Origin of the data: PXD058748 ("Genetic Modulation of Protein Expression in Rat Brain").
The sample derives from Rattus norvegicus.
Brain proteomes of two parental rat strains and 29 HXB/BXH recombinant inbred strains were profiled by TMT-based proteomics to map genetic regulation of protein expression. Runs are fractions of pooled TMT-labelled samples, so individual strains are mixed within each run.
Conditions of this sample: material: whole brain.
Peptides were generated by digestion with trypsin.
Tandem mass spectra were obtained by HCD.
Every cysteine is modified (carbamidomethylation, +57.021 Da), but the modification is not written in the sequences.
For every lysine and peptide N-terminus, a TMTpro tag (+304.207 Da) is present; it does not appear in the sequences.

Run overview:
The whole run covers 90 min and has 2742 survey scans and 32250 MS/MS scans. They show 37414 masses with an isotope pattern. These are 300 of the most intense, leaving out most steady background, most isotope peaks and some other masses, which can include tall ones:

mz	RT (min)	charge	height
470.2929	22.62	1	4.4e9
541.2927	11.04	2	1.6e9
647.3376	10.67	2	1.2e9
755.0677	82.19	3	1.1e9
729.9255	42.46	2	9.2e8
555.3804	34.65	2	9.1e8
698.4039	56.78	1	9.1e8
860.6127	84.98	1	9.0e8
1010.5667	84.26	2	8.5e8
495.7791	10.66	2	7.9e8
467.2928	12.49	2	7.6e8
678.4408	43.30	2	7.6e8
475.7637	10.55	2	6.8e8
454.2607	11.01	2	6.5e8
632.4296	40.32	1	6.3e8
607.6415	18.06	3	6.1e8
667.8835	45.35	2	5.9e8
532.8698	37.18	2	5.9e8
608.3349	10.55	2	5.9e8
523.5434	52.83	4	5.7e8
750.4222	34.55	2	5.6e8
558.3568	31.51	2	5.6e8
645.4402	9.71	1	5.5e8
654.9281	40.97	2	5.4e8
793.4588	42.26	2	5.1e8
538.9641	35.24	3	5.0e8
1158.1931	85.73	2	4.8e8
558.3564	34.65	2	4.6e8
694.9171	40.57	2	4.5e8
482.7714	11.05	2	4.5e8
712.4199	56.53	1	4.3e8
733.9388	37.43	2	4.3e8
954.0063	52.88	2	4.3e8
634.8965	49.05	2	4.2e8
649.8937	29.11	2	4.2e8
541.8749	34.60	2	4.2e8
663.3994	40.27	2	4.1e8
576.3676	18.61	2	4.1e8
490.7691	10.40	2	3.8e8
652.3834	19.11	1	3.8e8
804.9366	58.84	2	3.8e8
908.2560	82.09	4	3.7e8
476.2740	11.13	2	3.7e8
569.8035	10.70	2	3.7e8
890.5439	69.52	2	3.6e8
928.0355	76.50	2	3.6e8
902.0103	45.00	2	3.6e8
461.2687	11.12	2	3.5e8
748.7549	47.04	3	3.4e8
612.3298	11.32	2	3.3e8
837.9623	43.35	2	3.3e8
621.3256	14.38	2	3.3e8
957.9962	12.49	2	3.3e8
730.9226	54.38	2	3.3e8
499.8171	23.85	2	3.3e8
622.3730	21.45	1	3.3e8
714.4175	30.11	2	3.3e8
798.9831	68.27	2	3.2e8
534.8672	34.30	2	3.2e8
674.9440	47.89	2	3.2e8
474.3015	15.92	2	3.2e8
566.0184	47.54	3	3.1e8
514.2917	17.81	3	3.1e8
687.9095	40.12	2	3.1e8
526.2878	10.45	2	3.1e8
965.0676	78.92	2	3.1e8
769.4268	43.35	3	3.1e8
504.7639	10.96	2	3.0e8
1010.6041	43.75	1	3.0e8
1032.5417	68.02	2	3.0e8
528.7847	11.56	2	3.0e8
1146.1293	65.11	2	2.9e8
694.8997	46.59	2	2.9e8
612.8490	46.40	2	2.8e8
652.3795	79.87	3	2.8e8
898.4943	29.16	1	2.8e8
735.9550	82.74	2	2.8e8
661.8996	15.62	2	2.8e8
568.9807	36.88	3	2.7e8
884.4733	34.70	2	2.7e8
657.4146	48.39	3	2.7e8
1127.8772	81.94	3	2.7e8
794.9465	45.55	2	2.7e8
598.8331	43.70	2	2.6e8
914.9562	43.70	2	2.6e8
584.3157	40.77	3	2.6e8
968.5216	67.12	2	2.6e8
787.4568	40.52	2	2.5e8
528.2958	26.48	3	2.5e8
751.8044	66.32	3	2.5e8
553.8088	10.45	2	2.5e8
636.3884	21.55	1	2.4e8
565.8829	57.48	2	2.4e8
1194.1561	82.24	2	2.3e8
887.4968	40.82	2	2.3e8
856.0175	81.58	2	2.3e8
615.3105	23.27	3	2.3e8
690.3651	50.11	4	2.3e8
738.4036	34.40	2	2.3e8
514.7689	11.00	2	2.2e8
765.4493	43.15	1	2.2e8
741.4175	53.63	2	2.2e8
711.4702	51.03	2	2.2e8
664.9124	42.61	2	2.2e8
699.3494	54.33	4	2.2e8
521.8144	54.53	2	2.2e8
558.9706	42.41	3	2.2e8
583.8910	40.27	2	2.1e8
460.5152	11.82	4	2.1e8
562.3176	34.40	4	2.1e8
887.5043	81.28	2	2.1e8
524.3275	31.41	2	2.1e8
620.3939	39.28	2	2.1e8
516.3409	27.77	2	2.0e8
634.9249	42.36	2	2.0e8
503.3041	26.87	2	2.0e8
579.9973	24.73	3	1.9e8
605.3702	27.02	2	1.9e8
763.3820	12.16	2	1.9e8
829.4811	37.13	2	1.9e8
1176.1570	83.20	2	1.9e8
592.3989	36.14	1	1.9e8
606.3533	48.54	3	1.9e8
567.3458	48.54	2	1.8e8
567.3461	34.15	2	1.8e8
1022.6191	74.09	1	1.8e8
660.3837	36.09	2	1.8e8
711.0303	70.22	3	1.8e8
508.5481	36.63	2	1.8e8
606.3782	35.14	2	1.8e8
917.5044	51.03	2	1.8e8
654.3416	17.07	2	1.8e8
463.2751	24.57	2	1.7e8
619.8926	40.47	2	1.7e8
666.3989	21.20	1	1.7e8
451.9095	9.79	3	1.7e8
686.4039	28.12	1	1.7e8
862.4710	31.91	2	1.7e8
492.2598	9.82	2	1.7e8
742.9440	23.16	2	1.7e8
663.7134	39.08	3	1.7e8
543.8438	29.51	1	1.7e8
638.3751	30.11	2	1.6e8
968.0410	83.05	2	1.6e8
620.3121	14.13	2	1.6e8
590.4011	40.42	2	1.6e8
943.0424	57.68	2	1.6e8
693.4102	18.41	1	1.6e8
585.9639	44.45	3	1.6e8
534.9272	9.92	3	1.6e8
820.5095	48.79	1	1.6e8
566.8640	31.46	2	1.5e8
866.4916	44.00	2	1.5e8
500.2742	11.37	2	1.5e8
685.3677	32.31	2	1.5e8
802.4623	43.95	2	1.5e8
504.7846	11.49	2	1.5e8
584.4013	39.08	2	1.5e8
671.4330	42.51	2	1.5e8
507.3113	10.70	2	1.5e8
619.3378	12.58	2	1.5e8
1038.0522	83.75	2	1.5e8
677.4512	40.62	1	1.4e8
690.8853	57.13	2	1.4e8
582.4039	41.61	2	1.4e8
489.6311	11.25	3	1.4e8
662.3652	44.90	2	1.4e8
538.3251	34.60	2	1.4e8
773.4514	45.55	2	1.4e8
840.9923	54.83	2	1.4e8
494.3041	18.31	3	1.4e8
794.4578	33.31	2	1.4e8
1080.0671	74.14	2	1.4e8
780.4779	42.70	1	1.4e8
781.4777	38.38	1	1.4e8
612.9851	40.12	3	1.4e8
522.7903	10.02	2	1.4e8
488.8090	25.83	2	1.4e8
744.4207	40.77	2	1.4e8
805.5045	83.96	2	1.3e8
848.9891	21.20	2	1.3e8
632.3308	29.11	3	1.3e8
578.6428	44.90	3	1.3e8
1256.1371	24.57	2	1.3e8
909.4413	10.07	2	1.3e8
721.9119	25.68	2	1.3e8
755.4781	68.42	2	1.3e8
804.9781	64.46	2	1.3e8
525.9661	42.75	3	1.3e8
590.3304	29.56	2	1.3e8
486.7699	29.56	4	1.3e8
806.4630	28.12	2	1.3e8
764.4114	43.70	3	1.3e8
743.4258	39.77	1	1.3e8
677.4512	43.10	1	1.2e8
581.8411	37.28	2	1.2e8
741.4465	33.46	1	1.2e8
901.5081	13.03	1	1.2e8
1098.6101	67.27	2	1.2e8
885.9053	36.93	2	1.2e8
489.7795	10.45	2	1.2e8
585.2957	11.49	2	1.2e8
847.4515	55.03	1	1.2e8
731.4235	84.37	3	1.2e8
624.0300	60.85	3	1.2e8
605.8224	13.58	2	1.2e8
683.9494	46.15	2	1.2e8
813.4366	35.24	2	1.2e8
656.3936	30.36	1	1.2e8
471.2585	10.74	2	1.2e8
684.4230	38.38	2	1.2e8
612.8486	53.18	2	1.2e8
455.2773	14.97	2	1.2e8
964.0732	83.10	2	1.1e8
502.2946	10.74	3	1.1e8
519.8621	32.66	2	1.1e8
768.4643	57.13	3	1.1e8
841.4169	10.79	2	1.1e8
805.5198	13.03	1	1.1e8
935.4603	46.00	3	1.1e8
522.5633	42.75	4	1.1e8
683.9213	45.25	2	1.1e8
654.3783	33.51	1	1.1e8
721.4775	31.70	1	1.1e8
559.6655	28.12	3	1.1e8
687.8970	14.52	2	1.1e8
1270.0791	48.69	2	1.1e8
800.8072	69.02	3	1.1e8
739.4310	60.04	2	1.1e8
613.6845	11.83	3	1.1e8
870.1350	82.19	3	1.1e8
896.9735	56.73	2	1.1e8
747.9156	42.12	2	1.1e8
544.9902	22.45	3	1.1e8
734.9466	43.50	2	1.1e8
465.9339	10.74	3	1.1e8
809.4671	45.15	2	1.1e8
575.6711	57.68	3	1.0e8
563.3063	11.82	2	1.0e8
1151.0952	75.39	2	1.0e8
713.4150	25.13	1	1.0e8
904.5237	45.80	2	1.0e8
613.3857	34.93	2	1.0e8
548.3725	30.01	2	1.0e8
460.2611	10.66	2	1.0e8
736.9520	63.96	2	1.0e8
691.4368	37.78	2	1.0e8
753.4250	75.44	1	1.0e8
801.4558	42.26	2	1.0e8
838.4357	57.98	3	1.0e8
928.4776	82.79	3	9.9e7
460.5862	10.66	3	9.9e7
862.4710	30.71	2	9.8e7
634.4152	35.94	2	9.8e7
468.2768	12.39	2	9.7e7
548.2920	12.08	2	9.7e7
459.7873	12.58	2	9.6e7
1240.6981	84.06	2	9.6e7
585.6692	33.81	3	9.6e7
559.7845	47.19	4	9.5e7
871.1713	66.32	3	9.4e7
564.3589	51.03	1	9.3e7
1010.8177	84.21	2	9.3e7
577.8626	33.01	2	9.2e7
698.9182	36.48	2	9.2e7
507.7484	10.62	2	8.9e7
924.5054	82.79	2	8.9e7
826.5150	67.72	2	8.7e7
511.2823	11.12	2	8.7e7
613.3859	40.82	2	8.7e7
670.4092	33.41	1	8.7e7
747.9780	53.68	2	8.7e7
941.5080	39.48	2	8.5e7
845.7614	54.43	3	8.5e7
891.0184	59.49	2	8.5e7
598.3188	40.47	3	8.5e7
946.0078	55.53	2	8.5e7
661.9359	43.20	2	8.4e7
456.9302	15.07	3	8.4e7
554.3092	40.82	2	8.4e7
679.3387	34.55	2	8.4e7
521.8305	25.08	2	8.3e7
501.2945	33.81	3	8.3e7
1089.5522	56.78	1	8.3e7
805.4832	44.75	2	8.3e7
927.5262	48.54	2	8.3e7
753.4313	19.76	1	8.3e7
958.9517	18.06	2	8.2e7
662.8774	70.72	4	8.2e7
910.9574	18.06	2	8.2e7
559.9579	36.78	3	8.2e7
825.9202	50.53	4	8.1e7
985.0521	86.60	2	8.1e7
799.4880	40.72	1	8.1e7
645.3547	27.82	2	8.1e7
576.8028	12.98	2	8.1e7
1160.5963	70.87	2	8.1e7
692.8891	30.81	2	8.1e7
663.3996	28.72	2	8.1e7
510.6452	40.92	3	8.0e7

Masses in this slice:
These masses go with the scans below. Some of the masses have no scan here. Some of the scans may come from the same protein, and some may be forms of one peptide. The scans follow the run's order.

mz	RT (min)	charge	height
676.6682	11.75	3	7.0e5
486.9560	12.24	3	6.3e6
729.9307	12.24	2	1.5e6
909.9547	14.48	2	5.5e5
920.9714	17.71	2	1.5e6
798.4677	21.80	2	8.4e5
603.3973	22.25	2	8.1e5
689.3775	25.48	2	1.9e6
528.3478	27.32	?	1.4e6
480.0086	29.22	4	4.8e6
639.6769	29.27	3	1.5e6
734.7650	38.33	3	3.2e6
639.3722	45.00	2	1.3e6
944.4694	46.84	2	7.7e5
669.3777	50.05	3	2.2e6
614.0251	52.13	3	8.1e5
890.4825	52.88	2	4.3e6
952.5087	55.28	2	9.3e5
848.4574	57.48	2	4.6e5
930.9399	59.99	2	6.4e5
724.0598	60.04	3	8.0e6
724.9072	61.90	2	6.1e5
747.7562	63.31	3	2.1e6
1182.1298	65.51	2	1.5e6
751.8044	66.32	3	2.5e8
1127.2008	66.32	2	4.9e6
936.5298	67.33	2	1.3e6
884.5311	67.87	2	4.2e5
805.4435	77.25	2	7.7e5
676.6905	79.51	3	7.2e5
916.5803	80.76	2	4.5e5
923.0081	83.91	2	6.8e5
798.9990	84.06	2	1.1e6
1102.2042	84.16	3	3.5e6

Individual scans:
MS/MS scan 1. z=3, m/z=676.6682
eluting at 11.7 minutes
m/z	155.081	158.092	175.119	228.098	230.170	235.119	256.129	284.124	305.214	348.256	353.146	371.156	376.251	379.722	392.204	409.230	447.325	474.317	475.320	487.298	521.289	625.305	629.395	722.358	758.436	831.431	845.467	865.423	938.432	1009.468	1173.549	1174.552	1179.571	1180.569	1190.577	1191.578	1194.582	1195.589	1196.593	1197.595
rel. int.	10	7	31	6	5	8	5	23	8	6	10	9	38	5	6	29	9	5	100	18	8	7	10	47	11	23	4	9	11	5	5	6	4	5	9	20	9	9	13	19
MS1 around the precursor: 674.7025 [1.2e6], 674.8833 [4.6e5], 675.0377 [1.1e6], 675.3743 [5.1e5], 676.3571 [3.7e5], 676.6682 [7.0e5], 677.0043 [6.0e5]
Rank 1: AVPGESSSASEPSEPHR, probability 99%
Protein: Protein PRRC2A (Prrc2a, Q6MG48)
Assigned peaks:
- y1, 175.119
- y3, 409.230
- y5, 625.305
- y6, 722.358
- y8, 938.432
- y9, 1009.468
- b1, 376.251
- b2, 475.320
- b4, 629.395
- b5, 758.436
- b6, 845.467
- y1-NH3, 158.092
- y3-NH3, 392.204
- a1, 348.256
- a2, 447.325
- PG internal, 155.081
- PH internal, 235.119
- PGE internal, 284.124
- PGES internal, 371.156
- tag ion, 305.214

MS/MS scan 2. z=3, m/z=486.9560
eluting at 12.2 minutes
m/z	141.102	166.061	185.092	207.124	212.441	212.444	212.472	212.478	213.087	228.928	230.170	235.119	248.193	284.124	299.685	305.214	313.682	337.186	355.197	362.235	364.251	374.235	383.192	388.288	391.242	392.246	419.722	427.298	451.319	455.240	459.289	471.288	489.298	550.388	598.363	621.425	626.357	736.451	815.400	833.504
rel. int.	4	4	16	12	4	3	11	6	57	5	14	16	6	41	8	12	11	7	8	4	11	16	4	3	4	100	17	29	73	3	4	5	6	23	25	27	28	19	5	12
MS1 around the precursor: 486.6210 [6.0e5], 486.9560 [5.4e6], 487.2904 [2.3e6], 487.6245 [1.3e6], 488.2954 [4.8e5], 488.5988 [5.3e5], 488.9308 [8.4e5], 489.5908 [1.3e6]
Rank 1: SPHPDAVK, probability 99%
Protein: Rap1 GTPase-activating protein (Rap1gap, A0A8I5ZN32)
Assigned peaks:
- y1, 451.319
- y2, 550.388
- y3, 621.425
- y4, 736.451
- y5, 833.504
- b1, 392.246
- b2, 489.298
- b3, 626.357
- b3++, 313.682
- b5++, 419.722
- b6++, 455.240
- b2-H2O, 471.288
- a1, 364.251
- a3, 598.363
- PD-CO internal, 185.092
- PH-CO internal, 207.124
- PD internal, 213.087
- PH internal, 235.119
- PDA internal, 284.124
- PDAV internal, 383.192
- tag ion, 305.214

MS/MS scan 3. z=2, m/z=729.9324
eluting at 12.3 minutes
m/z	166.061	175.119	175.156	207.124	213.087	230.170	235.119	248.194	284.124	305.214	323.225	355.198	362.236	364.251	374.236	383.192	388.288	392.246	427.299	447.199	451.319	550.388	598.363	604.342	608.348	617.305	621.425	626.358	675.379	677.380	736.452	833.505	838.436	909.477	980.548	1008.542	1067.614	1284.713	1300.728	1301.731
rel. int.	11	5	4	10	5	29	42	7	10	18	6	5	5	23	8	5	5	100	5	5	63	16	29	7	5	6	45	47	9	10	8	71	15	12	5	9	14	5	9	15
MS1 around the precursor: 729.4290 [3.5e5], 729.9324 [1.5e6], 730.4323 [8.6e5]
Same neutral mass as scan 2, in a different charge state and at about the same time. The peaks in common include scan 2's b1, b3, y1, y2, y3, y4 and y5.
Rank 1: SPHPDAVK, probability 99%
Protein: Rap1 GTPase-activating protein (Rap1gap, A0A8I5ZN32)
Assigned peaks:
- y1, 451.319
- y2, 550.388
- y3, 621.425
- y4, 736.452
- y5, 833.505
- y7, 1067.614
- b1, 392.246
- b3, 626.358
- b5, 838.436
- b6, 909.477
- b7, 1008.542
- b3-H2O, 608.348
- a1, 364.251
- a3, 598.363
- a7, 980.548
- PH-CO internal, 207.124
- PD internal, 213.087
- PH internal, 235.119
- PDA internal, 284.124
- PDAV internal, 383.192
- PHPD internal, 447.199
- PHPDAV internal, 617.305
- tag ion, 305.214

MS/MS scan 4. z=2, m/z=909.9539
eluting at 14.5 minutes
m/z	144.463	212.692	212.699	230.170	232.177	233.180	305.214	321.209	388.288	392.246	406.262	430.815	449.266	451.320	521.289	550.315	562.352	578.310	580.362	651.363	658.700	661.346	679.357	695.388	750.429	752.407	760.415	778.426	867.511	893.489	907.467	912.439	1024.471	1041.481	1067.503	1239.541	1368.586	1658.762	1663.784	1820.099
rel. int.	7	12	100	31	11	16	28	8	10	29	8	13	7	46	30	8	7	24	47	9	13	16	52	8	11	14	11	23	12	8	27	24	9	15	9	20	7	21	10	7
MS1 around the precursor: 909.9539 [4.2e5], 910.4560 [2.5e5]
Rank 1: SGETVECGDEK, probability 99%
Protein: Lariat debranching enzyme (Dbr1, A6I2E0)
Assigned peaks:
- y1, 451.320
- y2, 580.362
- y3, 695.388
- y4, 752.407
- y5, 912.439
- y6, 1041.481
- b1, 392.246
- b2, 449.266
- b3, 578.310
- b4, 679.357
- b5, 778.426
- b6, 907.467
- b7, 1067.503
- b9, 1239.541
- b10, 1368.586
- y2-H2O, 562.352
- b4-H2O, 661.346
- b5-H2O, 760.415
- a3, 550.315
- a4, 651.363
- a5, 750.429
- tag ion, 305.214

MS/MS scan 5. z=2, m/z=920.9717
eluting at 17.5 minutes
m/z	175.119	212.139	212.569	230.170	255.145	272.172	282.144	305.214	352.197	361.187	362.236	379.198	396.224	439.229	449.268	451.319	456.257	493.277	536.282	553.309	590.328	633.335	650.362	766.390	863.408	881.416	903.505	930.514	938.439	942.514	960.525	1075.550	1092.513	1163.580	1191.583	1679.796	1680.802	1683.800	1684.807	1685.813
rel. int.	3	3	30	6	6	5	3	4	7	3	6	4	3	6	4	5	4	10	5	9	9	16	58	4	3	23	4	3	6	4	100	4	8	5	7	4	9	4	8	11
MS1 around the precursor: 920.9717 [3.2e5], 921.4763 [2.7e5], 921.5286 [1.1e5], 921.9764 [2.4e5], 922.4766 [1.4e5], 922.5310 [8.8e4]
Rank 1: GSSTEDGPGVPPPSPR, probability 99%
Protein: SH3 and multiple ankyrin repeat domains protein 1 (Shank1, Q9WV48)
Assigned peaks:
- y1, 175.119
- y2, 272.172
- y4, 456.257
- y5, 553.309
- y6, 650.362
- y9, 903.505
- y10, 960.525
- y11, 1075.550
- b1, 362.236
- b2, 449.268
- b5, 766.390
- b6, 881.416
- b7, 938.439
- b9, 1092.513
- b10, 1191.583
- y2-NH3, 255.145
- y4-NH3, 439.229
- y5-NH3, 536.282
- y6-NH3, 633.335
- y10-H2O, 942.514
- b6-H2O, 863.408
- a10, 1163.580
- PPS internal, 282.144
- PPPS internal, 379.198
- tag ion, 305.214

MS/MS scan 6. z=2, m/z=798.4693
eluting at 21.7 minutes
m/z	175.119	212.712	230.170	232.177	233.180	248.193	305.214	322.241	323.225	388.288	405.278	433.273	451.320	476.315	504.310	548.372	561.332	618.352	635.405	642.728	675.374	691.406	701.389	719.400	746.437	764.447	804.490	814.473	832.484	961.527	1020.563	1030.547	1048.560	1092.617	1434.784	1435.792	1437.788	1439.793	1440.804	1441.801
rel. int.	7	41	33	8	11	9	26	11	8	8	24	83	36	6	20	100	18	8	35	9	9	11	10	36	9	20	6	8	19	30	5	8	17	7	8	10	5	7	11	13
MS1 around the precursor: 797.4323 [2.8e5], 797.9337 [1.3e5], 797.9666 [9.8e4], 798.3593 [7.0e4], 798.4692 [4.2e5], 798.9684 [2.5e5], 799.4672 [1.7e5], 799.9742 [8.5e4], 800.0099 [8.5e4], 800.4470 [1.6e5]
Rank 1: QAGGTIESPK, probability 99%
Protein: Protocadherin 9 (Pcdh9, A0A8I5ZK96)
Assigned peaks:
- y1, 451.320
- y2, 548.372
- y3, 635.405
- y4, 764.447
- y8, 1092.617
- b1, 433.273
- b2, 504.310
- b3, 561.332
- b4, 618.352
- b5, 719.400
- b6, 832.484
- b7, 961.527
- b8, 1048.560
- y4-H2O, 746.437
- b5-H2O, 701.389
- b6-H2O, 814.473
- b8-H2O, 1030.547
- a1, 405.278
- a2, 476.315
- a5, 691.406
- a6, 804.490
- a8, 1020.563
- tag ion, 305.214

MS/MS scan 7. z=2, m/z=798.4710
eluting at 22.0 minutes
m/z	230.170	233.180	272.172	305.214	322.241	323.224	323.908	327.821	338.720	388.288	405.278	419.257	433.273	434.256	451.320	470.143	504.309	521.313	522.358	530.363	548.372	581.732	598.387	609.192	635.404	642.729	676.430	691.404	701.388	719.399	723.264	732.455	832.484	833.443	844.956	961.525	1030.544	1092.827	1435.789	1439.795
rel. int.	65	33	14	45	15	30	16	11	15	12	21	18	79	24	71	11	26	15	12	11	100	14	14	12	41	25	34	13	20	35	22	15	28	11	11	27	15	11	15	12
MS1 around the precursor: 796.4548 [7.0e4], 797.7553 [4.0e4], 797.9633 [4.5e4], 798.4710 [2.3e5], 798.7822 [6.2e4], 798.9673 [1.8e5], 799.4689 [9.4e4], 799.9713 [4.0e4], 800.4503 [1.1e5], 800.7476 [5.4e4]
The same precursor as scan 6 and at about the same time. Recurring here: scan 6's b1, b2, b5, b6, b7, y1, y2 and y3.
Rank 1: QAGGTIESPK, probability 90%
Protein: Protocadherin 9 (Pcdh9, A0A8I5ZK96)
Assigned peaks:
- y1, 451.320
- y2, 548.372
- y3, 635.404
- b1, 433.273
- b2, 504.309
- b5, 719.399
- b6, 832.484
- b7, 961.525
- y2-H2O, 530.363
- b5-H2O, 701.388
- b8-H2O, 1030.544
- a1, 405.278
- a5, 691.404
- tag ion, 305.214

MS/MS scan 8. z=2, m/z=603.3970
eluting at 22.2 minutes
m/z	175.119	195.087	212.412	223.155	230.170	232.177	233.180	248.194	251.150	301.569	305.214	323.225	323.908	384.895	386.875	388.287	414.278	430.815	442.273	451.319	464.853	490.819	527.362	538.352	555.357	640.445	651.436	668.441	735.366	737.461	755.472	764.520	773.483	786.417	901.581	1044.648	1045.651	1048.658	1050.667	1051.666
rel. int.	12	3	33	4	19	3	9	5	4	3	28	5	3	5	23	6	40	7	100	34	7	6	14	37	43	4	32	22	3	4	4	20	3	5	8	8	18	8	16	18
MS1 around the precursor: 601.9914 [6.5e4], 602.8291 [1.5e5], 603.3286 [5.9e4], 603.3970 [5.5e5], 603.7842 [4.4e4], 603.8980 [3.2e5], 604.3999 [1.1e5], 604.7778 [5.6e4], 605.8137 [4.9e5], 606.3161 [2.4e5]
Rank 1: HLLLLHR, probability 40%; else HLLIIHR, probability 40%; else other, probability 20%
I/L variants: identical fragment masses.
Protein: MCF.2 cell line derived transforming sequence (Mcf2, A0ABK0LCG4), if the peptide is right
Assigned peaks (best match):
- y1, 175.119
- y5, 651.436
- y6, 764.520
- b1, 442.273
- b2, 555.357
- b3, 668.441
- a1, 414.278
- a2, 527.362
- a3, 640.445
- LH-CO internal, 223.155
- LH internal, 251.150
- tag ion, 305.214

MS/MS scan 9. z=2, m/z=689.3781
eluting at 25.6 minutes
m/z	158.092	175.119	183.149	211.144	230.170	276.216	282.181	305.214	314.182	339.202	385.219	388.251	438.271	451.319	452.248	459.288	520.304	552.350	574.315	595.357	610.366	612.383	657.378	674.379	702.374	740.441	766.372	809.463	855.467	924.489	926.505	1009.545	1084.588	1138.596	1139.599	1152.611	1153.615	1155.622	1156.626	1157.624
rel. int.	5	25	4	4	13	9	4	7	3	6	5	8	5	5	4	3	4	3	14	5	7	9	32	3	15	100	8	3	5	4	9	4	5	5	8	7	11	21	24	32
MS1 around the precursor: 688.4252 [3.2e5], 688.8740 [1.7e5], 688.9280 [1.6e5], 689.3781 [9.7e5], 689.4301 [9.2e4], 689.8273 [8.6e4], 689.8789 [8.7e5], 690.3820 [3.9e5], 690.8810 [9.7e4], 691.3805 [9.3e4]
Rank 1: M(ox)ADGAPLAGVR, probability 99%
Protein: Synaptic vesicle glycoprotein 2A (Sv2a, Q02563)
Assigned peaks:
- y1, 175.119
- y6, 612.383
- y8, 740.441
- y9, 855.467
- y10, 926.505
- b1, 452.248
- b5, 766.372
- y1-NH3, 158.092
- y3-NH3, 314.182
- y4-NH3, 385.219
- y6-NH3, 595.357
- b2-CH4SO, 459.288
- b3-CH4SO, 574.315
- b5-CH4SO, 702.374
- precursor-CH4SO++, 657.378
- APL internal, 282.181
- GAPL internal, 339.202
- PLAGV internal, 438.271
- tag ion, 305.214

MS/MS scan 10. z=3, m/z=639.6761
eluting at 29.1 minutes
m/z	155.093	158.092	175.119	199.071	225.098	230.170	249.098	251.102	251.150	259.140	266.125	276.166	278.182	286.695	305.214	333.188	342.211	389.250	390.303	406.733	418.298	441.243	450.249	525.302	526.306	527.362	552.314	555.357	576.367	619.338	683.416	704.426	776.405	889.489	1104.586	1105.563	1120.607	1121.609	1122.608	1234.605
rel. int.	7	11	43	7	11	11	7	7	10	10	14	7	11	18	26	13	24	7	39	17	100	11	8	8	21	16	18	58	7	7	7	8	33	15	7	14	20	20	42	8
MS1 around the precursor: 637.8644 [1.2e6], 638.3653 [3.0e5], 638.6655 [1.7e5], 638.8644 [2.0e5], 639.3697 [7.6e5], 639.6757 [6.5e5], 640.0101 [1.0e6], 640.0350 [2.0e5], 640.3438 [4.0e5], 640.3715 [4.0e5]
Rank 1: IHQESELHSYLTR, probability 99%
Protein: E3 ubiquitin-protein ligase CHIP (Stub1, A6HD62)
Assigned peaks:
- y1, 175.119
- y2, 276.166
- y3, 389.250
- y4, 552.314
- y6, 776.405
- y7, 889.489
- y9, 1105.563
- y10, 1234.605
- b1, 418.298
- b2, 555.357
- b2++, 278.182
- b3, 683.416
- b3++, 342.211
- b4++, 406.733
- b5++, 450.249
- y1-NH3, 158.092
- y2-NH3, 259.140
- b5-H2O++, 441.243
- a1, 390.303
- a2, 527.362
- HS internal, 225.098
- SY internal, 251.102
- LH internal, 251.150
- HQ internal, 266.125
- tag ion, 305.214

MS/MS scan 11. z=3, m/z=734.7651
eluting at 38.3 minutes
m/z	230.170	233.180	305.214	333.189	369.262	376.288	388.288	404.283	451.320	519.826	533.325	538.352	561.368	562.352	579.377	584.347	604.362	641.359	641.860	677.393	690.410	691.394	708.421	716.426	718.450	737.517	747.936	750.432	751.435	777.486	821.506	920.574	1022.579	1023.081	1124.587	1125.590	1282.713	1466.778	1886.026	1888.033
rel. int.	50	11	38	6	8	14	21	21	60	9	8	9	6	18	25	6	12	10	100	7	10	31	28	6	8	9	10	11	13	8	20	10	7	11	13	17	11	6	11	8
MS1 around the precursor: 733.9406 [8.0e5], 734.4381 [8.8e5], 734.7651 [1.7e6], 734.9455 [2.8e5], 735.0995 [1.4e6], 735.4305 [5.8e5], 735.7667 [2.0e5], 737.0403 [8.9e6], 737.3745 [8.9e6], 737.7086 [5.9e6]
Rank 1: KATEEDVLEQK, probability 99%
Protein: Antithrombin-III (rCG_45963, A6ID68)
Assigned peaks:
- y1, 451.320
- y2, 579.377
- y3, 708.421
- y4, 821.506
- y5, 920.574
- b1, 737.517
- b1++, 369.262
- b4++, 519.826
- b5++, 584.347
- b6, 1282.713
- b6++, 641.860
- b7++, 691.394
- b8++, 747.936
- y2-H2O, 561.368
- y2-NH3, 562.352
- y3-H2O, 690.410
- tag ion, 305.214

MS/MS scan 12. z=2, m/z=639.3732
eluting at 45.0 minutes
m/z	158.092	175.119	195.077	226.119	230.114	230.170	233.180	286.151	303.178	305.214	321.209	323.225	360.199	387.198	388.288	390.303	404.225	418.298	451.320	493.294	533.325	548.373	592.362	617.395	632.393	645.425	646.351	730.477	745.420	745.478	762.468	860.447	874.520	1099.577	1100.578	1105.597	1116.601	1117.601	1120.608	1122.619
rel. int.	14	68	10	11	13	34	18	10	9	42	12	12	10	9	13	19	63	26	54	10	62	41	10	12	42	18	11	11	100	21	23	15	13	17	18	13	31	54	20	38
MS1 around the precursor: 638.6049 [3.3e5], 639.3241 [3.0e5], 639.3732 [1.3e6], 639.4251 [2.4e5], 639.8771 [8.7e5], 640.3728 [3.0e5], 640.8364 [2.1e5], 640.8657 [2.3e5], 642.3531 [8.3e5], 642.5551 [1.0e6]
Rank 1: LDVLETQR, probability 99%
Protein: FAT atypical cadherin 1 (Fat1, A0A8I6AQL3)
Assigned peaks:
- y1, 175.119
- y2, 303.178
- y3, 404.225
- y5, 646.351
- y6, 745.420
- y7, 860.447
- b1, 418.298
- b2, 533.325
- b3, 632.393
- b4, 745.478
- b5, 874.520
- y1-NH3, 158.092
- y2-NH3, 286.151
- y3-NH3, 387.198
- a1, 390.303
- TQ internal, 230.114
- tag ion, 305.214

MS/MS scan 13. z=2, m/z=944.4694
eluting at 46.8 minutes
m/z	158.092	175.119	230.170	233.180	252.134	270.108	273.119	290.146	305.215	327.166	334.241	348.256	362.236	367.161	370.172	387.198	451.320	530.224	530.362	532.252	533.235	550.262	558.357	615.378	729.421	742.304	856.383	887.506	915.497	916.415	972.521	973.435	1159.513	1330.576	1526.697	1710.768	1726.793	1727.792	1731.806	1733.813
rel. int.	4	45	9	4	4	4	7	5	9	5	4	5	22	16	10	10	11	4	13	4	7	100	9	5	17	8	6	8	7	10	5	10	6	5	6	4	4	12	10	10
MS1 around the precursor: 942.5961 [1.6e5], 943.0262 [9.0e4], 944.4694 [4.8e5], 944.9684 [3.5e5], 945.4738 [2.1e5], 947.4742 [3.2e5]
Rank 1: GPVGNWGPPGDYPDR, probability 99%
Protein: Protein PRRC2A (Prrc2a, Q6MG48)
Assigned peaks:
- y1, 175.119
- y2, 290.146
- y3, 387.198
- y4, 550.262
- y8, 916.415
- y9, 973.435
- y10, 1159.513
- y12, 1330.576
- y14, 1526.697
- b1, 362.236
- b3, 558.357
- b4, 615.378
- b5, 729.421
- b6, 915.497
- b7, 972.521
- y1-NH3, 158.092
- y2-NH3, 273.119
- y3-NH3, 370.172
- y4-H2O, 532.252
- y4-NH3, 533.235
- a1, 334.241
- a3, 530.362
- a6, 887.506
- GPP internal, 252.134
- PGD internal, 270.108
- PPGD internal, 367.161
- PPGDY internal, 530.224
- tag ion, 305.215

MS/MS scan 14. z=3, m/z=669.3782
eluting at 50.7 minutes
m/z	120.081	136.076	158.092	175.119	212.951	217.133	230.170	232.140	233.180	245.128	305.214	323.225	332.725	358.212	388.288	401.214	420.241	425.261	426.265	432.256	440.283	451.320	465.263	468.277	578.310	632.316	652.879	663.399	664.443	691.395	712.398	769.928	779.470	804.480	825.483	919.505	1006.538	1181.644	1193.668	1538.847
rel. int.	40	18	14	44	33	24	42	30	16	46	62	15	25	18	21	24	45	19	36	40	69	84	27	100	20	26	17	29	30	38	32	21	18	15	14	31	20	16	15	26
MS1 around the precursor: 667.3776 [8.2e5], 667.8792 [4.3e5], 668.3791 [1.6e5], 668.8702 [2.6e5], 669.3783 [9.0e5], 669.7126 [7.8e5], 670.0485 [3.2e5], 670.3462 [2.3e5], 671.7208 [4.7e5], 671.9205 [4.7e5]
Rank 1: YPFIVTSDDGRK, probability 99%
Protein: 5'-nucleotidase (Nt5e, P21588)
Assigned peaks:
- y1, 451.320
- y3, 664.443
- y3++, 332.725
- y4, 779.470
- y8, 1181.644
- y11, 1538.847
- y11++, 769.928
- b1, 468.277
- b3, 712.398
- b4, 825.483
- a1, 440.283
- PFI internal, 358.212
- imm(F), 120.081
- imm(Y), 136.076
- tag ion, 305.214

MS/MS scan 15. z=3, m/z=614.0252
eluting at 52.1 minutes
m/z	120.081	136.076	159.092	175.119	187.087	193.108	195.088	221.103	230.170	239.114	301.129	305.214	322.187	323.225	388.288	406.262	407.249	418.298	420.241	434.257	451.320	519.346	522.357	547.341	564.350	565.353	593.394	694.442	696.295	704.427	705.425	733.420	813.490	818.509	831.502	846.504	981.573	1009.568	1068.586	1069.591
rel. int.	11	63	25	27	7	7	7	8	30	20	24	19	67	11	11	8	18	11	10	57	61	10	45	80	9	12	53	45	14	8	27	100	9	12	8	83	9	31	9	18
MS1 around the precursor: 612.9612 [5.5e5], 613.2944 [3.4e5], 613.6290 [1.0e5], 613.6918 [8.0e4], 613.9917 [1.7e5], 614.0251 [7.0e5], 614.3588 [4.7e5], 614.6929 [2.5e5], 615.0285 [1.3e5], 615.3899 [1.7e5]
Rank 1: ELWLYHTAAK, probability 99%
Protein: Volume-regulated anion channel subunit LRRC8A (Lrrc8a, Q4V8I7)
Assigned peaks:
- y1, 451.320
- y2, 522.357
- y3, 593.394
- y4, 694.442
- y5, 831.502
- b1, 434.257
- b2, 547.341
- b3, 733.420
- b4, 846.504
- b5, 1009.568
- y5-H2O, 813.490
- y5-H2O++, 407.249
- a1, 406.262
- a2, 519.346
- a3, 705.425
- a4, 818.509
- a5, 981.573
- HT-H2O internal, 221.103
- HT internal, 239.114
- YH internal, 301.129
- imm(Y), 136.076
- imm(W), 159.092
- tag ion, 305.214

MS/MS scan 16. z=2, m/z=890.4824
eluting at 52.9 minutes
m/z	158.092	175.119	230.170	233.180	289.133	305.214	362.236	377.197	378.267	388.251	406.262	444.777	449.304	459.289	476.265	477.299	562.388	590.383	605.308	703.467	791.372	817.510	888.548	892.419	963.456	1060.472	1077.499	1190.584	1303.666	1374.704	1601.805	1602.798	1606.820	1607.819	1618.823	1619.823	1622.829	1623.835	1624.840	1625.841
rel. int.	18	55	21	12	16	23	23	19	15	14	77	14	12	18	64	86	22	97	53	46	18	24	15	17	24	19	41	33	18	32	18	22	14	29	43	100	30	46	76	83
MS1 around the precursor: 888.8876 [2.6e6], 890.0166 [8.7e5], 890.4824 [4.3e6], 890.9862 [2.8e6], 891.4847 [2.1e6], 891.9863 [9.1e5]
Rank 1: TALINATGEEVAMR, probability 99%
Protein: Prelamin-A/C (Lmna, P48679)
Assigned peaks:
- y1, 175.119
- y3, 377.197
- y4, 476.265
- y5, 605.308
- y7, 791.372
- y8, 892.419
- y9, 963.456
- y10, 1077.499
- y11, 1190.584
- y12, 1303.666
- y13, 1374.704
- b1, 406.262
- b2, 477.299
- b3, 590.383
- b4, 703.467
- b5, 817.510
- b6, 888.548
- y1-NH3, 158.092
- y2-NH3, 289.133
- y10-NH3, 1060.472
- b2-H2O, 459.289
- a1, 378.267
- a2, 449.304
- a3, 562.388
- tag ion, 305.214

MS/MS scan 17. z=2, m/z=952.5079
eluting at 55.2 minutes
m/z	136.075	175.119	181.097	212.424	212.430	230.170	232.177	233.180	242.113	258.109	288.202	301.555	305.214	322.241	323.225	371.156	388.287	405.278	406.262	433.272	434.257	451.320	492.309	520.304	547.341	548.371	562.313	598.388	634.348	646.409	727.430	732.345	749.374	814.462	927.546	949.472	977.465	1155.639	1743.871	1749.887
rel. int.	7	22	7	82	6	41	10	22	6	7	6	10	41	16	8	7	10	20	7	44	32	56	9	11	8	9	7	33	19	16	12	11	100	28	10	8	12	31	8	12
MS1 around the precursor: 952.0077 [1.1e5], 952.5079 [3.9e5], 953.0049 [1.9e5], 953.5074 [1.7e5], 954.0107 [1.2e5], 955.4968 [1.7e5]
Rank 1: QSNDPMLSEFK, probability 99%
Protein: Rho guanine nucleotide exchange factor 1 (Arhgef1, Q9Z1I6)
Assigned peaks:
- y1, 451.320
- y2, 598.388
- y3, 727.430
- y4, 814.462
- y5, 927.546
- y7, 1155.639
- b1, 433.272
- b2, 520.304
- b3, 634.348
- b4, 749.374
- b6, 977.465
- b4-NH3, 732.345
- a1, 405.278
- a2, 492.309
- a6, 949.472
- tag ion, 305.214

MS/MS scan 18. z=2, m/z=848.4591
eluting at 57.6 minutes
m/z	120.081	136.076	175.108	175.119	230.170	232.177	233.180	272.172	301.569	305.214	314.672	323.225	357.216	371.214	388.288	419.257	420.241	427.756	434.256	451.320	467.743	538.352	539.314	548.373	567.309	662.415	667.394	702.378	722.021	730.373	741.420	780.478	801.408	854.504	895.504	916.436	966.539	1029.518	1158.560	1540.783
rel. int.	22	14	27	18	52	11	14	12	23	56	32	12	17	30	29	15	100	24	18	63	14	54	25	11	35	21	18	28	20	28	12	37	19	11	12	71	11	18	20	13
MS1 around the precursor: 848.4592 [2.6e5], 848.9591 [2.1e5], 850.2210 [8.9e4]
Rank 1: DFYADLESK, probability 99%
Protein: Tyrosine-protein phosphatase non-receptor type 23 (Ptpn23, O88902)
Assigned peaks:
- y1, 451.320
- y2, 538.352
- y3, 667.394
- y4, 780.478
- y5, 895.504
- y6, 966.539
- b1, 420.241
- b2, 567.309
- b3, 730.373
- b4, 801.408
- b5, 916.436
- b6, 1029.518
- b7, 1158.560
- a2, 539.314
- a3, 702.378
- imm(F), 120.081
- imm(Y), 136.076
- tag ion, 305.214

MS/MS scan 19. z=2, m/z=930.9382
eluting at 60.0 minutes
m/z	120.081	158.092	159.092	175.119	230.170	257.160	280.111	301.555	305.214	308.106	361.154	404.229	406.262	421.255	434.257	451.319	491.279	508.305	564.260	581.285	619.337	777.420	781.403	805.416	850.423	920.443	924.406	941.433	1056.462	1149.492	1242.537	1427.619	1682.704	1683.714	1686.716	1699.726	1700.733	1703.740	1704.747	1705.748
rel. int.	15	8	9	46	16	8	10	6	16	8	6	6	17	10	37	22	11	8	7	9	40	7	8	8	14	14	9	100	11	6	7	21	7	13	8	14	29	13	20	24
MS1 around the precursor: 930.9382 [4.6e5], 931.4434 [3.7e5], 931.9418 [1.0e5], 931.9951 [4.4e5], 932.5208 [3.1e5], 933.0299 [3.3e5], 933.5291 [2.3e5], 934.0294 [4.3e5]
Rank 1: EGQWDCSLCFVR, probability 99%
Protein: E3 SUMO-protein ligase RanBP2 (Ranbp2, A0A8I5YC36)
Assigned peaks:
- y1, 175.119
- y3, 421.255
- y4, 581.285
- y6, 781.403
- y7, 941.433
- y8, 1056.462
- y9, 1242.537
- y11, 1427.619
- b1, 434.257
- b2, 491.279
- b3, 619.337
- b4, 805.416
- b5, 920.443
- y1-NH3, 158.092
- y2-NH3, 257.160
- y3-NH3, 404.229
- y4-NH3, 564.260
- y7-NH3, 924.406
- b7-H2O, 1149.492
- a1, 406.262
- a4, 777.420
- CF-CO internal, 280.111
- CF internal, 308.106
- CSL internal, 361.154
- imm(F), 120.081
- imm(W), 159.092
- tag ion, 305.214

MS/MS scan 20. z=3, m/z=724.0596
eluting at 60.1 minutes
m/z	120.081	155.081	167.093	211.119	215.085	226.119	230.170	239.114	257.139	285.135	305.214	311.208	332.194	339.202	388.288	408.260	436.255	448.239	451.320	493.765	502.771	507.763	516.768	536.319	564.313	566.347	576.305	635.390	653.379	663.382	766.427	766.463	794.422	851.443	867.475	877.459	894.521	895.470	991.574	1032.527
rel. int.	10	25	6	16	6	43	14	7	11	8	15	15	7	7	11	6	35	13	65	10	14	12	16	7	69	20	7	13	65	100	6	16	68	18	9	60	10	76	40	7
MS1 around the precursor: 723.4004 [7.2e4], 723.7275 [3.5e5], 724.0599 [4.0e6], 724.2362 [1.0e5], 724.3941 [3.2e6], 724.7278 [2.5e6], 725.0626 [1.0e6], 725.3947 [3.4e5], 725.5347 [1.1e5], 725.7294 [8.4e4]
Rank 1: MQVMTHFPGAISDK, probability 99%
Protein: D-beta-hydroxybutyrate dehydrogenase, mitochondrial (Bdh1, P29147)
Assigned peaks:
- y1, 451.320
- y2, 566.347
- y3, 653.379
- y4, 766.463
- y6, 894.521
- y7, 991.574
- b1, 436.255
- b2, 564.313
- b3, 663.382
- b4, 794.422
- b5, 895.470
- b6, 1032.527
- b6++, 516.768
- b5-H2O, 877.459
- b6-H2O++, 507.763
- a1, 408.260
- a2, 536.319
- a3, 635.390
- a4, 766.427
- a5, 867.475
- PG internal, 155.081
- TH-CO internal, 211.119
- PGA internal, 226.119
- TH internal, 239.114
- HF-CO internal, 257.139
- HF internal, 285.135
- PGAI internal, 339.202
- imm(F), 120.081
- tag ion, 305.214

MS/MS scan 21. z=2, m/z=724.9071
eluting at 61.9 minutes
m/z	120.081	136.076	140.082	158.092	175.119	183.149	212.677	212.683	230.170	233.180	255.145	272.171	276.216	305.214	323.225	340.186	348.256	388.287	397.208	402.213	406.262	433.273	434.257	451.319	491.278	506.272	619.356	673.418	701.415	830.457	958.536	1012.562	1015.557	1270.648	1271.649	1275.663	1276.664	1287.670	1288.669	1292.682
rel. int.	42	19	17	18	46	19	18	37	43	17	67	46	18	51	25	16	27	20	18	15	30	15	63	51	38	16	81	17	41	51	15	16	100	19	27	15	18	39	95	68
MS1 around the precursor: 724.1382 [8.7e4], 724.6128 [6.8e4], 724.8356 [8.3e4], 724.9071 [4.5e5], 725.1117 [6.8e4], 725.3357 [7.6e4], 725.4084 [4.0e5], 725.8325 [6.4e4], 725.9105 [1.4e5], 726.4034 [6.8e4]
Rank 1: EGPIEISFPR, probability 99%
Protein: Protein kinase C theta type (Prkcq, Q9WTQ0)
Assigned peaks:
- y1, 175.119
- y2, 272.171
- y4, 506.272
- y5, 619.356
- y8, 958.536
- y9, 1015.557
- b1, 434.257
- b2, 491.278
- b4, 701.415
- b5, 830.457
- y1-NH3, 158.092
- y2-NH3, 255.145
- y3-NH3, 402.213
- b7-H2O, 1012.562
- a1, 406.262
- a4, 673.418
- PIE internal, 340.186
- GPIE internal, 397.208
- imm(F), 120.081
- tag ion, 305.214

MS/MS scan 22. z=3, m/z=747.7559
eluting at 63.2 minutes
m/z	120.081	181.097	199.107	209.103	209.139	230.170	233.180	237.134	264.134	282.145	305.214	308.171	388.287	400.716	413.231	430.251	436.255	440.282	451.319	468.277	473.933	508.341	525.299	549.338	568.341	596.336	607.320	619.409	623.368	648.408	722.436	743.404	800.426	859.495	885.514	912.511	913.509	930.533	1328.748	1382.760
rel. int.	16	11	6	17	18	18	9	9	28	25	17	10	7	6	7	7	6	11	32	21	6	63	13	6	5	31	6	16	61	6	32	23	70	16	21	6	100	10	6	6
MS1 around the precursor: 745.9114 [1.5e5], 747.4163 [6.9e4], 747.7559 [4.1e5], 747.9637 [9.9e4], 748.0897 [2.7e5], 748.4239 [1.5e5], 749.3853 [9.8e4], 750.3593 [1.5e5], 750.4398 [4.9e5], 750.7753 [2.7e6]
Rank 1: YGAFGLPTTVAHVDGK, probability 99%
Protein: Glutathione S-transferase kappa 1 (Gstk1, P24473)
Assigned peaks:
- y1, 451.319
- y2, 508.341
- y3, 623.368
- y4, 722.436
- y5, 859.495
- y5++, 430.251
- y6, 930.533
- y10, 1328.748
- b1, 468.277
- b2, 525.299
- b3, 596.336
- b4, 743.404
- b5, 800.426
- b6, 913.509
- b11, 1382.760
- a1, 440.282
- a3, 568.341
- a6, 885.514
- PT-H2O internal, 181.097
- PT internal, 199.107
- AH internal, 209.103
- HV-CO internal, 209.139
- HV internal, 237.134
- VAH internal, 308.171
- PTTVAH internal, 607.320
- imm(F), 120.081
- tag ion, 305.214

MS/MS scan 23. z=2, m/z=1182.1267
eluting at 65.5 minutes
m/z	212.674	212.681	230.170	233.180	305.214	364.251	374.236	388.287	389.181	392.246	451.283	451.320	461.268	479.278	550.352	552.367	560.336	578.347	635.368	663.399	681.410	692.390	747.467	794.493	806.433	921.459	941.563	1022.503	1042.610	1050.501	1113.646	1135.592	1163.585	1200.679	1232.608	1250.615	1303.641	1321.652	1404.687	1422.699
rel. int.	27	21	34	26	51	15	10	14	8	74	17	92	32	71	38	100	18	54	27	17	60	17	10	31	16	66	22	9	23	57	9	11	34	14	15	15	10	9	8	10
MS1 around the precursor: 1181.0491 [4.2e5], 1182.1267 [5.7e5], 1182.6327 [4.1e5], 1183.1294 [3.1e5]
Rank 1: SSVGGNDELSATFLETK, probability 90%
Protein: E3 SUMO-protein ligase RanBP2 (Ranbp2, A0A8I5YC36)
Assigned peaks:
- y1, 451.320
- y2, 552.367
- y3, 681.410
- y4, 794.493
- y5, 941.563
- y6, 1042.610
- y7, 1113.646
- y8, 1200.679
- b1, 392.246
- b2, 479.278
- b3, 578.347
- b4, 635.368
- b5, 692.390
- b6, 806.433
- b7, 921.459
- b8, 1050.501
- b9, 1163.585
- b10, 1250.615
- b11, 1321.652
- b12, 1422.699
- y3-H2O, 663.399
- b2-H2O, 461.268
- b3-H2O, 560.336
- b10-H2O, 1232.608
- b11-H2O, 1303.641
- b12-H2O, 1404.687
- a1, 364.251
- a2, 451.283
- a3, 550.352
- a8, 1022.503
- a9, 1135.592
- tag ion, 305.214

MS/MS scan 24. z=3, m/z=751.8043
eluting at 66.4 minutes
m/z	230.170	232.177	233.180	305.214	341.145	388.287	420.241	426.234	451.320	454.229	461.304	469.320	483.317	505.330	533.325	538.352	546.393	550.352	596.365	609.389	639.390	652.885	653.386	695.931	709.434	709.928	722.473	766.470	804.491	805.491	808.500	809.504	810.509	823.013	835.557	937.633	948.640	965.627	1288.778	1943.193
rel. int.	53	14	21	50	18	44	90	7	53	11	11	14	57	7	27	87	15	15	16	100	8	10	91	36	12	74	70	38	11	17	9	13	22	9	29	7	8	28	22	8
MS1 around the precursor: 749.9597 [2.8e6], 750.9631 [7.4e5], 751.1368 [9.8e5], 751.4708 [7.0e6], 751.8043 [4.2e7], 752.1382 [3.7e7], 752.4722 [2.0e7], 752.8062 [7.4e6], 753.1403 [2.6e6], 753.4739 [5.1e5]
Rank 1: DLKPENLLLASK, probability 99%
Protein: Calcium/calmodulin-dependent protein kinase type II subunit beta (Camk2b, P08413) (or a close relative)
Assigned peaks:
- y1, 451.320
- y2, 538.352
- y3, 609.389
- y4, 722.473
- y5, 835.557
- y6, 948.640
- y9, 1288.778
- b1, 420.241
- b2, 533.325
- b3, 965.627
- b3++, 483.317
- b5++, 596.365
- b6++, 653.386
- b7++, 709.928
- b8++, 766.470
- b9++, 823.013
- a2, 505.330
- a3, 937.633
- PEN internal, 341.145
- PENL internal, 454.229
- LK internal, 546.393
- tag ion, 305.214

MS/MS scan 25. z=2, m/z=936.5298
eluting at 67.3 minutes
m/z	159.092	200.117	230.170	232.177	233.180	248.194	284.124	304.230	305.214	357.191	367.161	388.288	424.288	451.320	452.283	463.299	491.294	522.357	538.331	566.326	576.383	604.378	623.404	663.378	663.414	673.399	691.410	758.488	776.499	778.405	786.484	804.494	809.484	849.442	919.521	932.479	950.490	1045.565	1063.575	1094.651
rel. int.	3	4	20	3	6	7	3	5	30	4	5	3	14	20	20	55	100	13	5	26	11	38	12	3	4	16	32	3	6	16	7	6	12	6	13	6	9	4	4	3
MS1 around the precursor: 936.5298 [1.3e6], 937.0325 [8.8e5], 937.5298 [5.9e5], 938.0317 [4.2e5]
Rank 1: FNPDATIWTAK, probability 99%
Protein: SH3 and multiple ankyrin repeat domains protein 1 (Shank1, Q9WV48)
Assigned peaks:
- y1, 451.320
- y2, 522.357
- y3, 623.404
- y4, 809.484
- y7, 1094.651
- b1, 452.283
- b2, 566.326
- b3, 663.378
- b4, 778.405
- b5, 849.442
- b6, 950.490
- b7, 1063.575
- b6-H2O, 932.479
- b7-H2O, 1045.565
- a1, 424.288
- a2, 538.331
- PDA internal, 284.124
- imm(W), 159.092
- tag ion, 305.214

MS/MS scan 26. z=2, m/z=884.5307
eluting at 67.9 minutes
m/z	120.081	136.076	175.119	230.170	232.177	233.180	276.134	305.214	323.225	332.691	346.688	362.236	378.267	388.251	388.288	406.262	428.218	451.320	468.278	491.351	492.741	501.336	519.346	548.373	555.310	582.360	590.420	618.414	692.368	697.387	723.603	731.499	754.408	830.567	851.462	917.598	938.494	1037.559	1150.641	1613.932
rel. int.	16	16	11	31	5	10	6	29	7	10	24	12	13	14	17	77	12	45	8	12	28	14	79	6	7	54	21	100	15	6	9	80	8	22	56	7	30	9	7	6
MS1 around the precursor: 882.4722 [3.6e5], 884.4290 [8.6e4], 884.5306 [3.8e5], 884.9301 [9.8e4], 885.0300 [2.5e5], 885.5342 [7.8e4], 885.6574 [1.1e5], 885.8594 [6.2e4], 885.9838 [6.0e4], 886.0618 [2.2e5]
Rank 1: TLVLVSPGDMK, probability 99%
Protein: non-specific serine/threonine protein kinase (Ttbk1, A0A8I5ZQS3)
Assigned peaks:
- y1, 451.320
- y2, 582.360
- y3, 697.387
- y4, 754.408
- y5, 851.462
- y6, 938.494
- y7, 1037.559
- y8, 1150.641
- b1, 406.262
- b2, 519.346
- b3, 618.414
- b4, 731.499
- b5, 830.567
- b6, 917.598
- b2-H2O, 501.336
- a1, 378.267
- a2, 491.351
- a3, 590.420
- tag ion, 305.214

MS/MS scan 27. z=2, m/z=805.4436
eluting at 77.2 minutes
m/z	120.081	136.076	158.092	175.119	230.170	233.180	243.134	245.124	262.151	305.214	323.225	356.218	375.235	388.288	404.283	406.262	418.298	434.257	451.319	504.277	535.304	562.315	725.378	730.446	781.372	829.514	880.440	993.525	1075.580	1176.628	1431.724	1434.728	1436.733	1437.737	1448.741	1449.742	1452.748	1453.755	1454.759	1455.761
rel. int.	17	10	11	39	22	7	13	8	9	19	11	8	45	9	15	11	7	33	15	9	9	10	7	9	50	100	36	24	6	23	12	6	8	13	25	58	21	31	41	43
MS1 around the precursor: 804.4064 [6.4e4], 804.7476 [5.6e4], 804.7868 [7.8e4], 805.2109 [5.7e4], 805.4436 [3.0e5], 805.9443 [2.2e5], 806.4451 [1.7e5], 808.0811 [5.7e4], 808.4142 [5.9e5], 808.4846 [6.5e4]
Rank 1: ETMDVLLEISR, probability 99%
Protein: Mitotic spindle organizing protein 1 (Mzt1, A0A8I5ZZ71)
Assigned peaks:
- y1, 175.119
- y2, 262.151
- y3, 375.235
- y4, 504.277
- y6, 730.446
- y7, 829.514
- y9, 1075.580
- y10, 1176.628
- b1, 434.257
- b2, 535.304
- b4, 781.372
- b5, 880.440
- b6, 993.525
- y1-NH3, 158.092
- y2-NH3, 245.124
- a1, 406.262
- LE internal, 243.134
- LLE internal, 356.218
- tag ion, 305.214

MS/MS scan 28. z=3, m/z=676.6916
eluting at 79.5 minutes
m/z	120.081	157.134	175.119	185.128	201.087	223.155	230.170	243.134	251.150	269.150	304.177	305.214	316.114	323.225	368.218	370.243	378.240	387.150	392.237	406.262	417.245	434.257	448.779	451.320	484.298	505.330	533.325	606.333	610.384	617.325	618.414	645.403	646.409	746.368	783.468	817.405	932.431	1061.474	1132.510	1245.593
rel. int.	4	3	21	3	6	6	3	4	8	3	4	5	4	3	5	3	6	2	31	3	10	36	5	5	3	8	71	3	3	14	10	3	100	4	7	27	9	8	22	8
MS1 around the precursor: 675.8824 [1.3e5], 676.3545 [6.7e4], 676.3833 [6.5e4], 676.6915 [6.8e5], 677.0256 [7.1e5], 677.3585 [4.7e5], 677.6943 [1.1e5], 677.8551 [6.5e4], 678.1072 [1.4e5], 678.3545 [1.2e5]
Rank 1: EVIHLAEDAEAELER, probability 99%
Protein: Alpha-1,3-mannosyl-glycoprotein 2-beta-N-acetylglucosaminyltransferase (Mgat1, Q09325)
Assigned peaks:
- y1, 175.119
- y3, 417.245
- y5, 617.325
- y6, 746.368
- y7, 817.405
- y8, 932.431
- y9, 1061.474
- y10, 1132.510
- y11, 1245.593
- b1, 434.257
- b2, 533.325
- b3, 646.409
- b4, 783.468
- b4++, 392.237
- b5++, 448.779
- b6++, 484.298
- b8++, 606.333
- a1, 406.262
- a2, 505.330
- a3, 618.414
- LA-CO internal, 157.134
- LA internal, 185.128
- AE internal, 201.087
- IH-CO internal, 223.155
- EL internal, 243.134
- IH internal, 251.150
- AED internal, 316.114
- AEDA internal, 387.150
- tag ion, 305.214

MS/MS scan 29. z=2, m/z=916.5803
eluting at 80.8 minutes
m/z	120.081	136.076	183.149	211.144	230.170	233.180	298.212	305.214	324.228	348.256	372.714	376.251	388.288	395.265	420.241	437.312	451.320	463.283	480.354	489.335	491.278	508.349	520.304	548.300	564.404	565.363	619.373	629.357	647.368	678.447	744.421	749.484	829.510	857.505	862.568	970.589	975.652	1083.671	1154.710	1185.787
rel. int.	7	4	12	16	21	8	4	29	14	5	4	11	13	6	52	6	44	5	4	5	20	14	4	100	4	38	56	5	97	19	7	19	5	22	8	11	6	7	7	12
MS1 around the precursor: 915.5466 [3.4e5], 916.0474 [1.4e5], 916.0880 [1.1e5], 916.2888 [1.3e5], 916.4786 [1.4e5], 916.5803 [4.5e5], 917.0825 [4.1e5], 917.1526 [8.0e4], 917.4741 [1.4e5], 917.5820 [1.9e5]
Rank 1: DAGVPIILAINK, probability 99%
Protein: Translation initiation factor IF-2, mitochondrial (Mtif2, A0ABZ3NN93)
Assigned peaks:
- y1, 451.320
- y2, 565.363
- y3, 678.447
- y4, 749.484
- y5, 862.568
- y6, 975.652
- y8, 1185.787
- b1, 420.241
- b2, 491.278
- b3, 548.300
- b4, 647.368
- b5, 744.421
- b6, 857.505
- b7, 970.589
- b8, 1083.671
- b9, 1154.710
- b4-H2O, 629.357
- a2, 463.283
- a3, 520.304
- a4, 619.373
- a6, 829.510
- PI-CO internal, 183.149
- PI internal, 211.144
- ILA internal, 298.212
- PII internal, 324.228
- PIIL internal, 437.312
- PIILA internal, 508.349
- tag ion, 305.214

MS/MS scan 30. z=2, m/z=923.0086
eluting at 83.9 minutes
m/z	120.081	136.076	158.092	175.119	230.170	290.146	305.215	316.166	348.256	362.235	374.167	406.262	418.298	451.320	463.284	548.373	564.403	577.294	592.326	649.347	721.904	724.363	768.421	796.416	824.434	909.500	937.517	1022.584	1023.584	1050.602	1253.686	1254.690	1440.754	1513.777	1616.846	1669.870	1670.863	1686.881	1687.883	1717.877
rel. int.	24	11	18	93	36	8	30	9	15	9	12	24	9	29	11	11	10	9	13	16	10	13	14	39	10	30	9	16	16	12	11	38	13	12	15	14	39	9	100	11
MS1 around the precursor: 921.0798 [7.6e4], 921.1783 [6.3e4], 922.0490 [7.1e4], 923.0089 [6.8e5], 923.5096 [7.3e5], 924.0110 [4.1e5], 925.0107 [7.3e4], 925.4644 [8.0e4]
Rank 1: TGEGFLLVFSVTDR, probability 99%
Protein: RCG40097 (Rras2, F7ESH4)
Assigned peaks:
- y1, 175.119
- y2, 290.146
- y5, 577.294
- y6, 724.363
- y11, 1253.686
- b1, 406.262
- b2, 463.284
- b3, 592.326
- b4, 649.347
- b5, 796.416
- b6, 909.500
- b7, 1022.584
- y1-NH3, 158.092
- y3-NH3, 374.167
- a5, 768.421
- imm(F), 120.081
- tag ion, 305.215
- b7 iso1, 1023.584

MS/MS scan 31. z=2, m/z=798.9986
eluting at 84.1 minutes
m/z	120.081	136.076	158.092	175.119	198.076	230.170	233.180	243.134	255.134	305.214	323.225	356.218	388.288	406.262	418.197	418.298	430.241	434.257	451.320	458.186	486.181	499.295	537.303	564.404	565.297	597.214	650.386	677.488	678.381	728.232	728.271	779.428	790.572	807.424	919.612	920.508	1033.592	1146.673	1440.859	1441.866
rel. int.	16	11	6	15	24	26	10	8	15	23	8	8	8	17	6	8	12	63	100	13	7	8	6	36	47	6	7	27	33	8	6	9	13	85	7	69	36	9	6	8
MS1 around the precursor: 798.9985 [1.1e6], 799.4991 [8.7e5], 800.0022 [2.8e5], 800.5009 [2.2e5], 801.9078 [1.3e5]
Rank 1: EMLELLIK, probability 99%
Protein: Oligophrenin-1 (Ophn1, P0CAX5)
Assigned peaks:
- y1, 451.320
- y2, 564.404
- y3, 677.488
- y4, 790.572
- y5, 919.612
- b1, 434.257
- b2, 565.297
- b3, 678.381
- b4, 807.424
- b5, 920.508
- b6, 1033.592
- b7, 1146.673
- a1, 406.262
- a2, 537.303
- a3, 650.386
- a4, 779.428
- LE internal, 243.134
- LEL internal, 356.218
- tag ion, 305.214

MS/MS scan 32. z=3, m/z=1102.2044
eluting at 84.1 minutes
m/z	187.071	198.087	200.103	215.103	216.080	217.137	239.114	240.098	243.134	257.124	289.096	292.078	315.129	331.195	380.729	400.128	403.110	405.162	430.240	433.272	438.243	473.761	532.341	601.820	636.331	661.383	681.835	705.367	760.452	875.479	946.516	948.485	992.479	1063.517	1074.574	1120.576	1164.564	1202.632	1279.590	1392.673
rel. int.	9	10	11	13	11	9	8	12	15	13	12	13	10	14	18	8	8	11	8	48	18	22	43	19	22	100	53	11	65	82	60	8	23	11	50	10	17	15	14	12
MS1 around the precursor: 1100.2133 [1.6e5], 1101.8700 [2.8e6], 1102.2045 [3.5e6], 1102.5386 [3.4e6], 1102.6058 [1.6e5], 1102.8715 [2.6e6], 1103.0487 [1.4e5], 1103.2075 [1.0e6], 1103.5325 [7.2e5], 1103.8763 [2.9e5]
Rank 1: QVEVDAQQCMLEILDTAGTEQFTAM(ox)R, probability 60%; else QVEVDAQQCM(ox)LEILDTAGTEQFTAMR, probability 30%
These differ only in where the modification sits.
Protein: Ras-related protein Rap-1b (Rap1b, Q62636)
Assigned peaks (best match):
- b1, 433.272
- b2, 532.341
- b3, 661.383
- b4, 760.452
- b5, 875.479
- b6, 946.516
- b7, 1074.574
- b8, 1202.632
- y4-CH4SO, 430.240
- y6-CH4SO, 705.367
- y9-CH4SO, 992.479
- y10-CH4SO, 1063.517
- y11-CH4SO, 1164.564
- y12-CH4SO, 1279.590
- y13-CH4SO, 1392.673
- DA internal, 187.071
- AQ internal, 200.103
- VD internal, 215.103
- LE internal, 243.134
- QQ internal, 257.124
- QC internal, 289.096
- CM internal, 292.078
- DAQ internal, 315.129
- CML internal, 405.162

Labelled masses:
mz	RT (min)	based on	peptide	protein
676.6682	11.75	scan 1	AVPGESSSASEPSEPHR	Prrc2a
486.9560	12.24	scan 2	SPHPDAVK	Rap1gap
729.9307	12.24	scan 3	SPHPDAVK	Rap1gap
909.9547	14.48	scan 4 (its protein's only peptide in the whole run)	SGETVECGDEK	Dbr1 (rests on one peptide)
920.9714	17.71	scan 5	GSSTEDGPGVPPPSPR	Shank1
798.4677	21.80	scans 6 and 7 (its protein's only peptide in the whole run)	QAGGTIESPK	Pcdh9 (rests on one peptide)
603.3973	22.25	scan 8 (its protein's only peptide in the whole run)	HLLLLHR (only a guess)	Mcf2, if the peptide is right (rests on one peptide)
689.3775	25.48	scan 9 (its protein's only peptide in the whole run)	M(ox)ADGAPLAGVR	Sv2a (rests on one peptide)
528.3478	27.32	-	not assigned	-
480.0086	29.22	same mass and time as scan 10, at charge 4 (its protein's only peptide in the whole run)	IHQESELHSYLTR	Stub1 (rests on one peptide)
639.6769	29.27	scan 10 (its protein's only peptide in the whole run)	IHQESELHSYLTR	Stub1 (rests on one peptide)
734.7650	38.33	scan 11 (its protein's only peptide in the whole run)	KATEEDVLEQK	Antithrombin-III (A6ID68) (rests on one peptide)
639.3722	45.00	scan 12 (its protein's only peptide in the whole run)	LDVLETQR	Fat1 (rests on one peptide)
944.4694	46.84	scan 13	GPVGNWGPPGDYPDR	Prrc2a
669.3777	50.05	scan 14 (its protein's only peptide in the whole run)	YPFIVTSDDGRK	Nt5e (rests on one peptide)
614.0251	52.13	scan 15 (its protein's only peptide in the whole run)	ELWLYHTAAK	Lrrc8a (rests on one peptide)
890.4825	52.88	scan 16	TALINATGEEVAMR	Lmna
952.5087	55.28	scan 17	QSNDPMLSEFK	Arhgef1
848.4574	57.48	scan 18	DFYADLESK	Ptpn23
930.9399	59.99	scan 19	EGQWDCSLCFVR	Ranbp2
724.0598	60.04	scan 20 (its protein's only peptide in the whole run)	MQVMTHFPGAISDK	Bdh1 (rests on one peptide)
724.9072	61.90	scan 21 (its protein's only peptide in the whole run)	EGPIEISFPR	Prkcq (rests on one peptide)
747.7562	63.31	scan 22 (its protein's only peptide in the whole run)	YGAFGLPTTVAHVDGK	Gstk1 (rests on one peptide)
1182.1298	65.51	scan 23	SSVGGNDELSATFLETK	Ranbp2
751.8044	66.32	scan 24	DLKPENLLLASK	Camk2b (or a close relative)
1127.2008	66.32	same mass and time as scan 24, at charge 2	DLKPENLLLASK	Camk2b (or a close relative)
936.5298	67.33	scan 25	FNPDATIWTAK	Shank1
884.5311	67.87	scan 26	TLVLVSPGDMK	Ttbk1
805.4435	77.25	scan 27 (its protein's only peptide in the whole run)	ETMDVLLEISR	Mzt1 (rests on one peptide)
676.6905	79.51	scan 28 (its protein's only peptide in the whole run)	EVIHLAEDAEAELER	Mgat1 (rests on one peptide)
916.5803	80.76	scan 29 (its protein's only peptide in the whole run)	DAGVPIILAINK	Mtif2 (rests on one peptide)
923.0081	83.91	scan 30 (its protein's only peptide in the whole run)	TGEGFLLVFSVTDR	Rras2 (rests on one peptide)
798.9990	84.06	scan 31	EMLELLIK	Ophn1
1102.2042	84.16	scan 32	QVEVDAQQCMLEILDTAGTEQFTAM(ox)R (site uncertain)	Rap1b

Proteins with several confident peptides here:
- Scans 1 and 13: 2 peptides of Protein PRRC2A (Prrc2a, Q6MG48). These scans cover residues 417-431 and 1695-1711 of its 2161 residues.
- Scans 5 and 25: 2 peptides of SH3 and multiple ankyrin repeat domains protein 1 (Shank1, Q9WV48). These scans cover residues 90-100 and 1515-1530 of its 2167 residues.
- Scans 19 and 23: 2 peptides of E3 SUMO-protein ligase RanBP2 (Ranbp2, A0A8I5YC36). These scans cover residues 271-287 and 1597-1608 of its 3114 residues.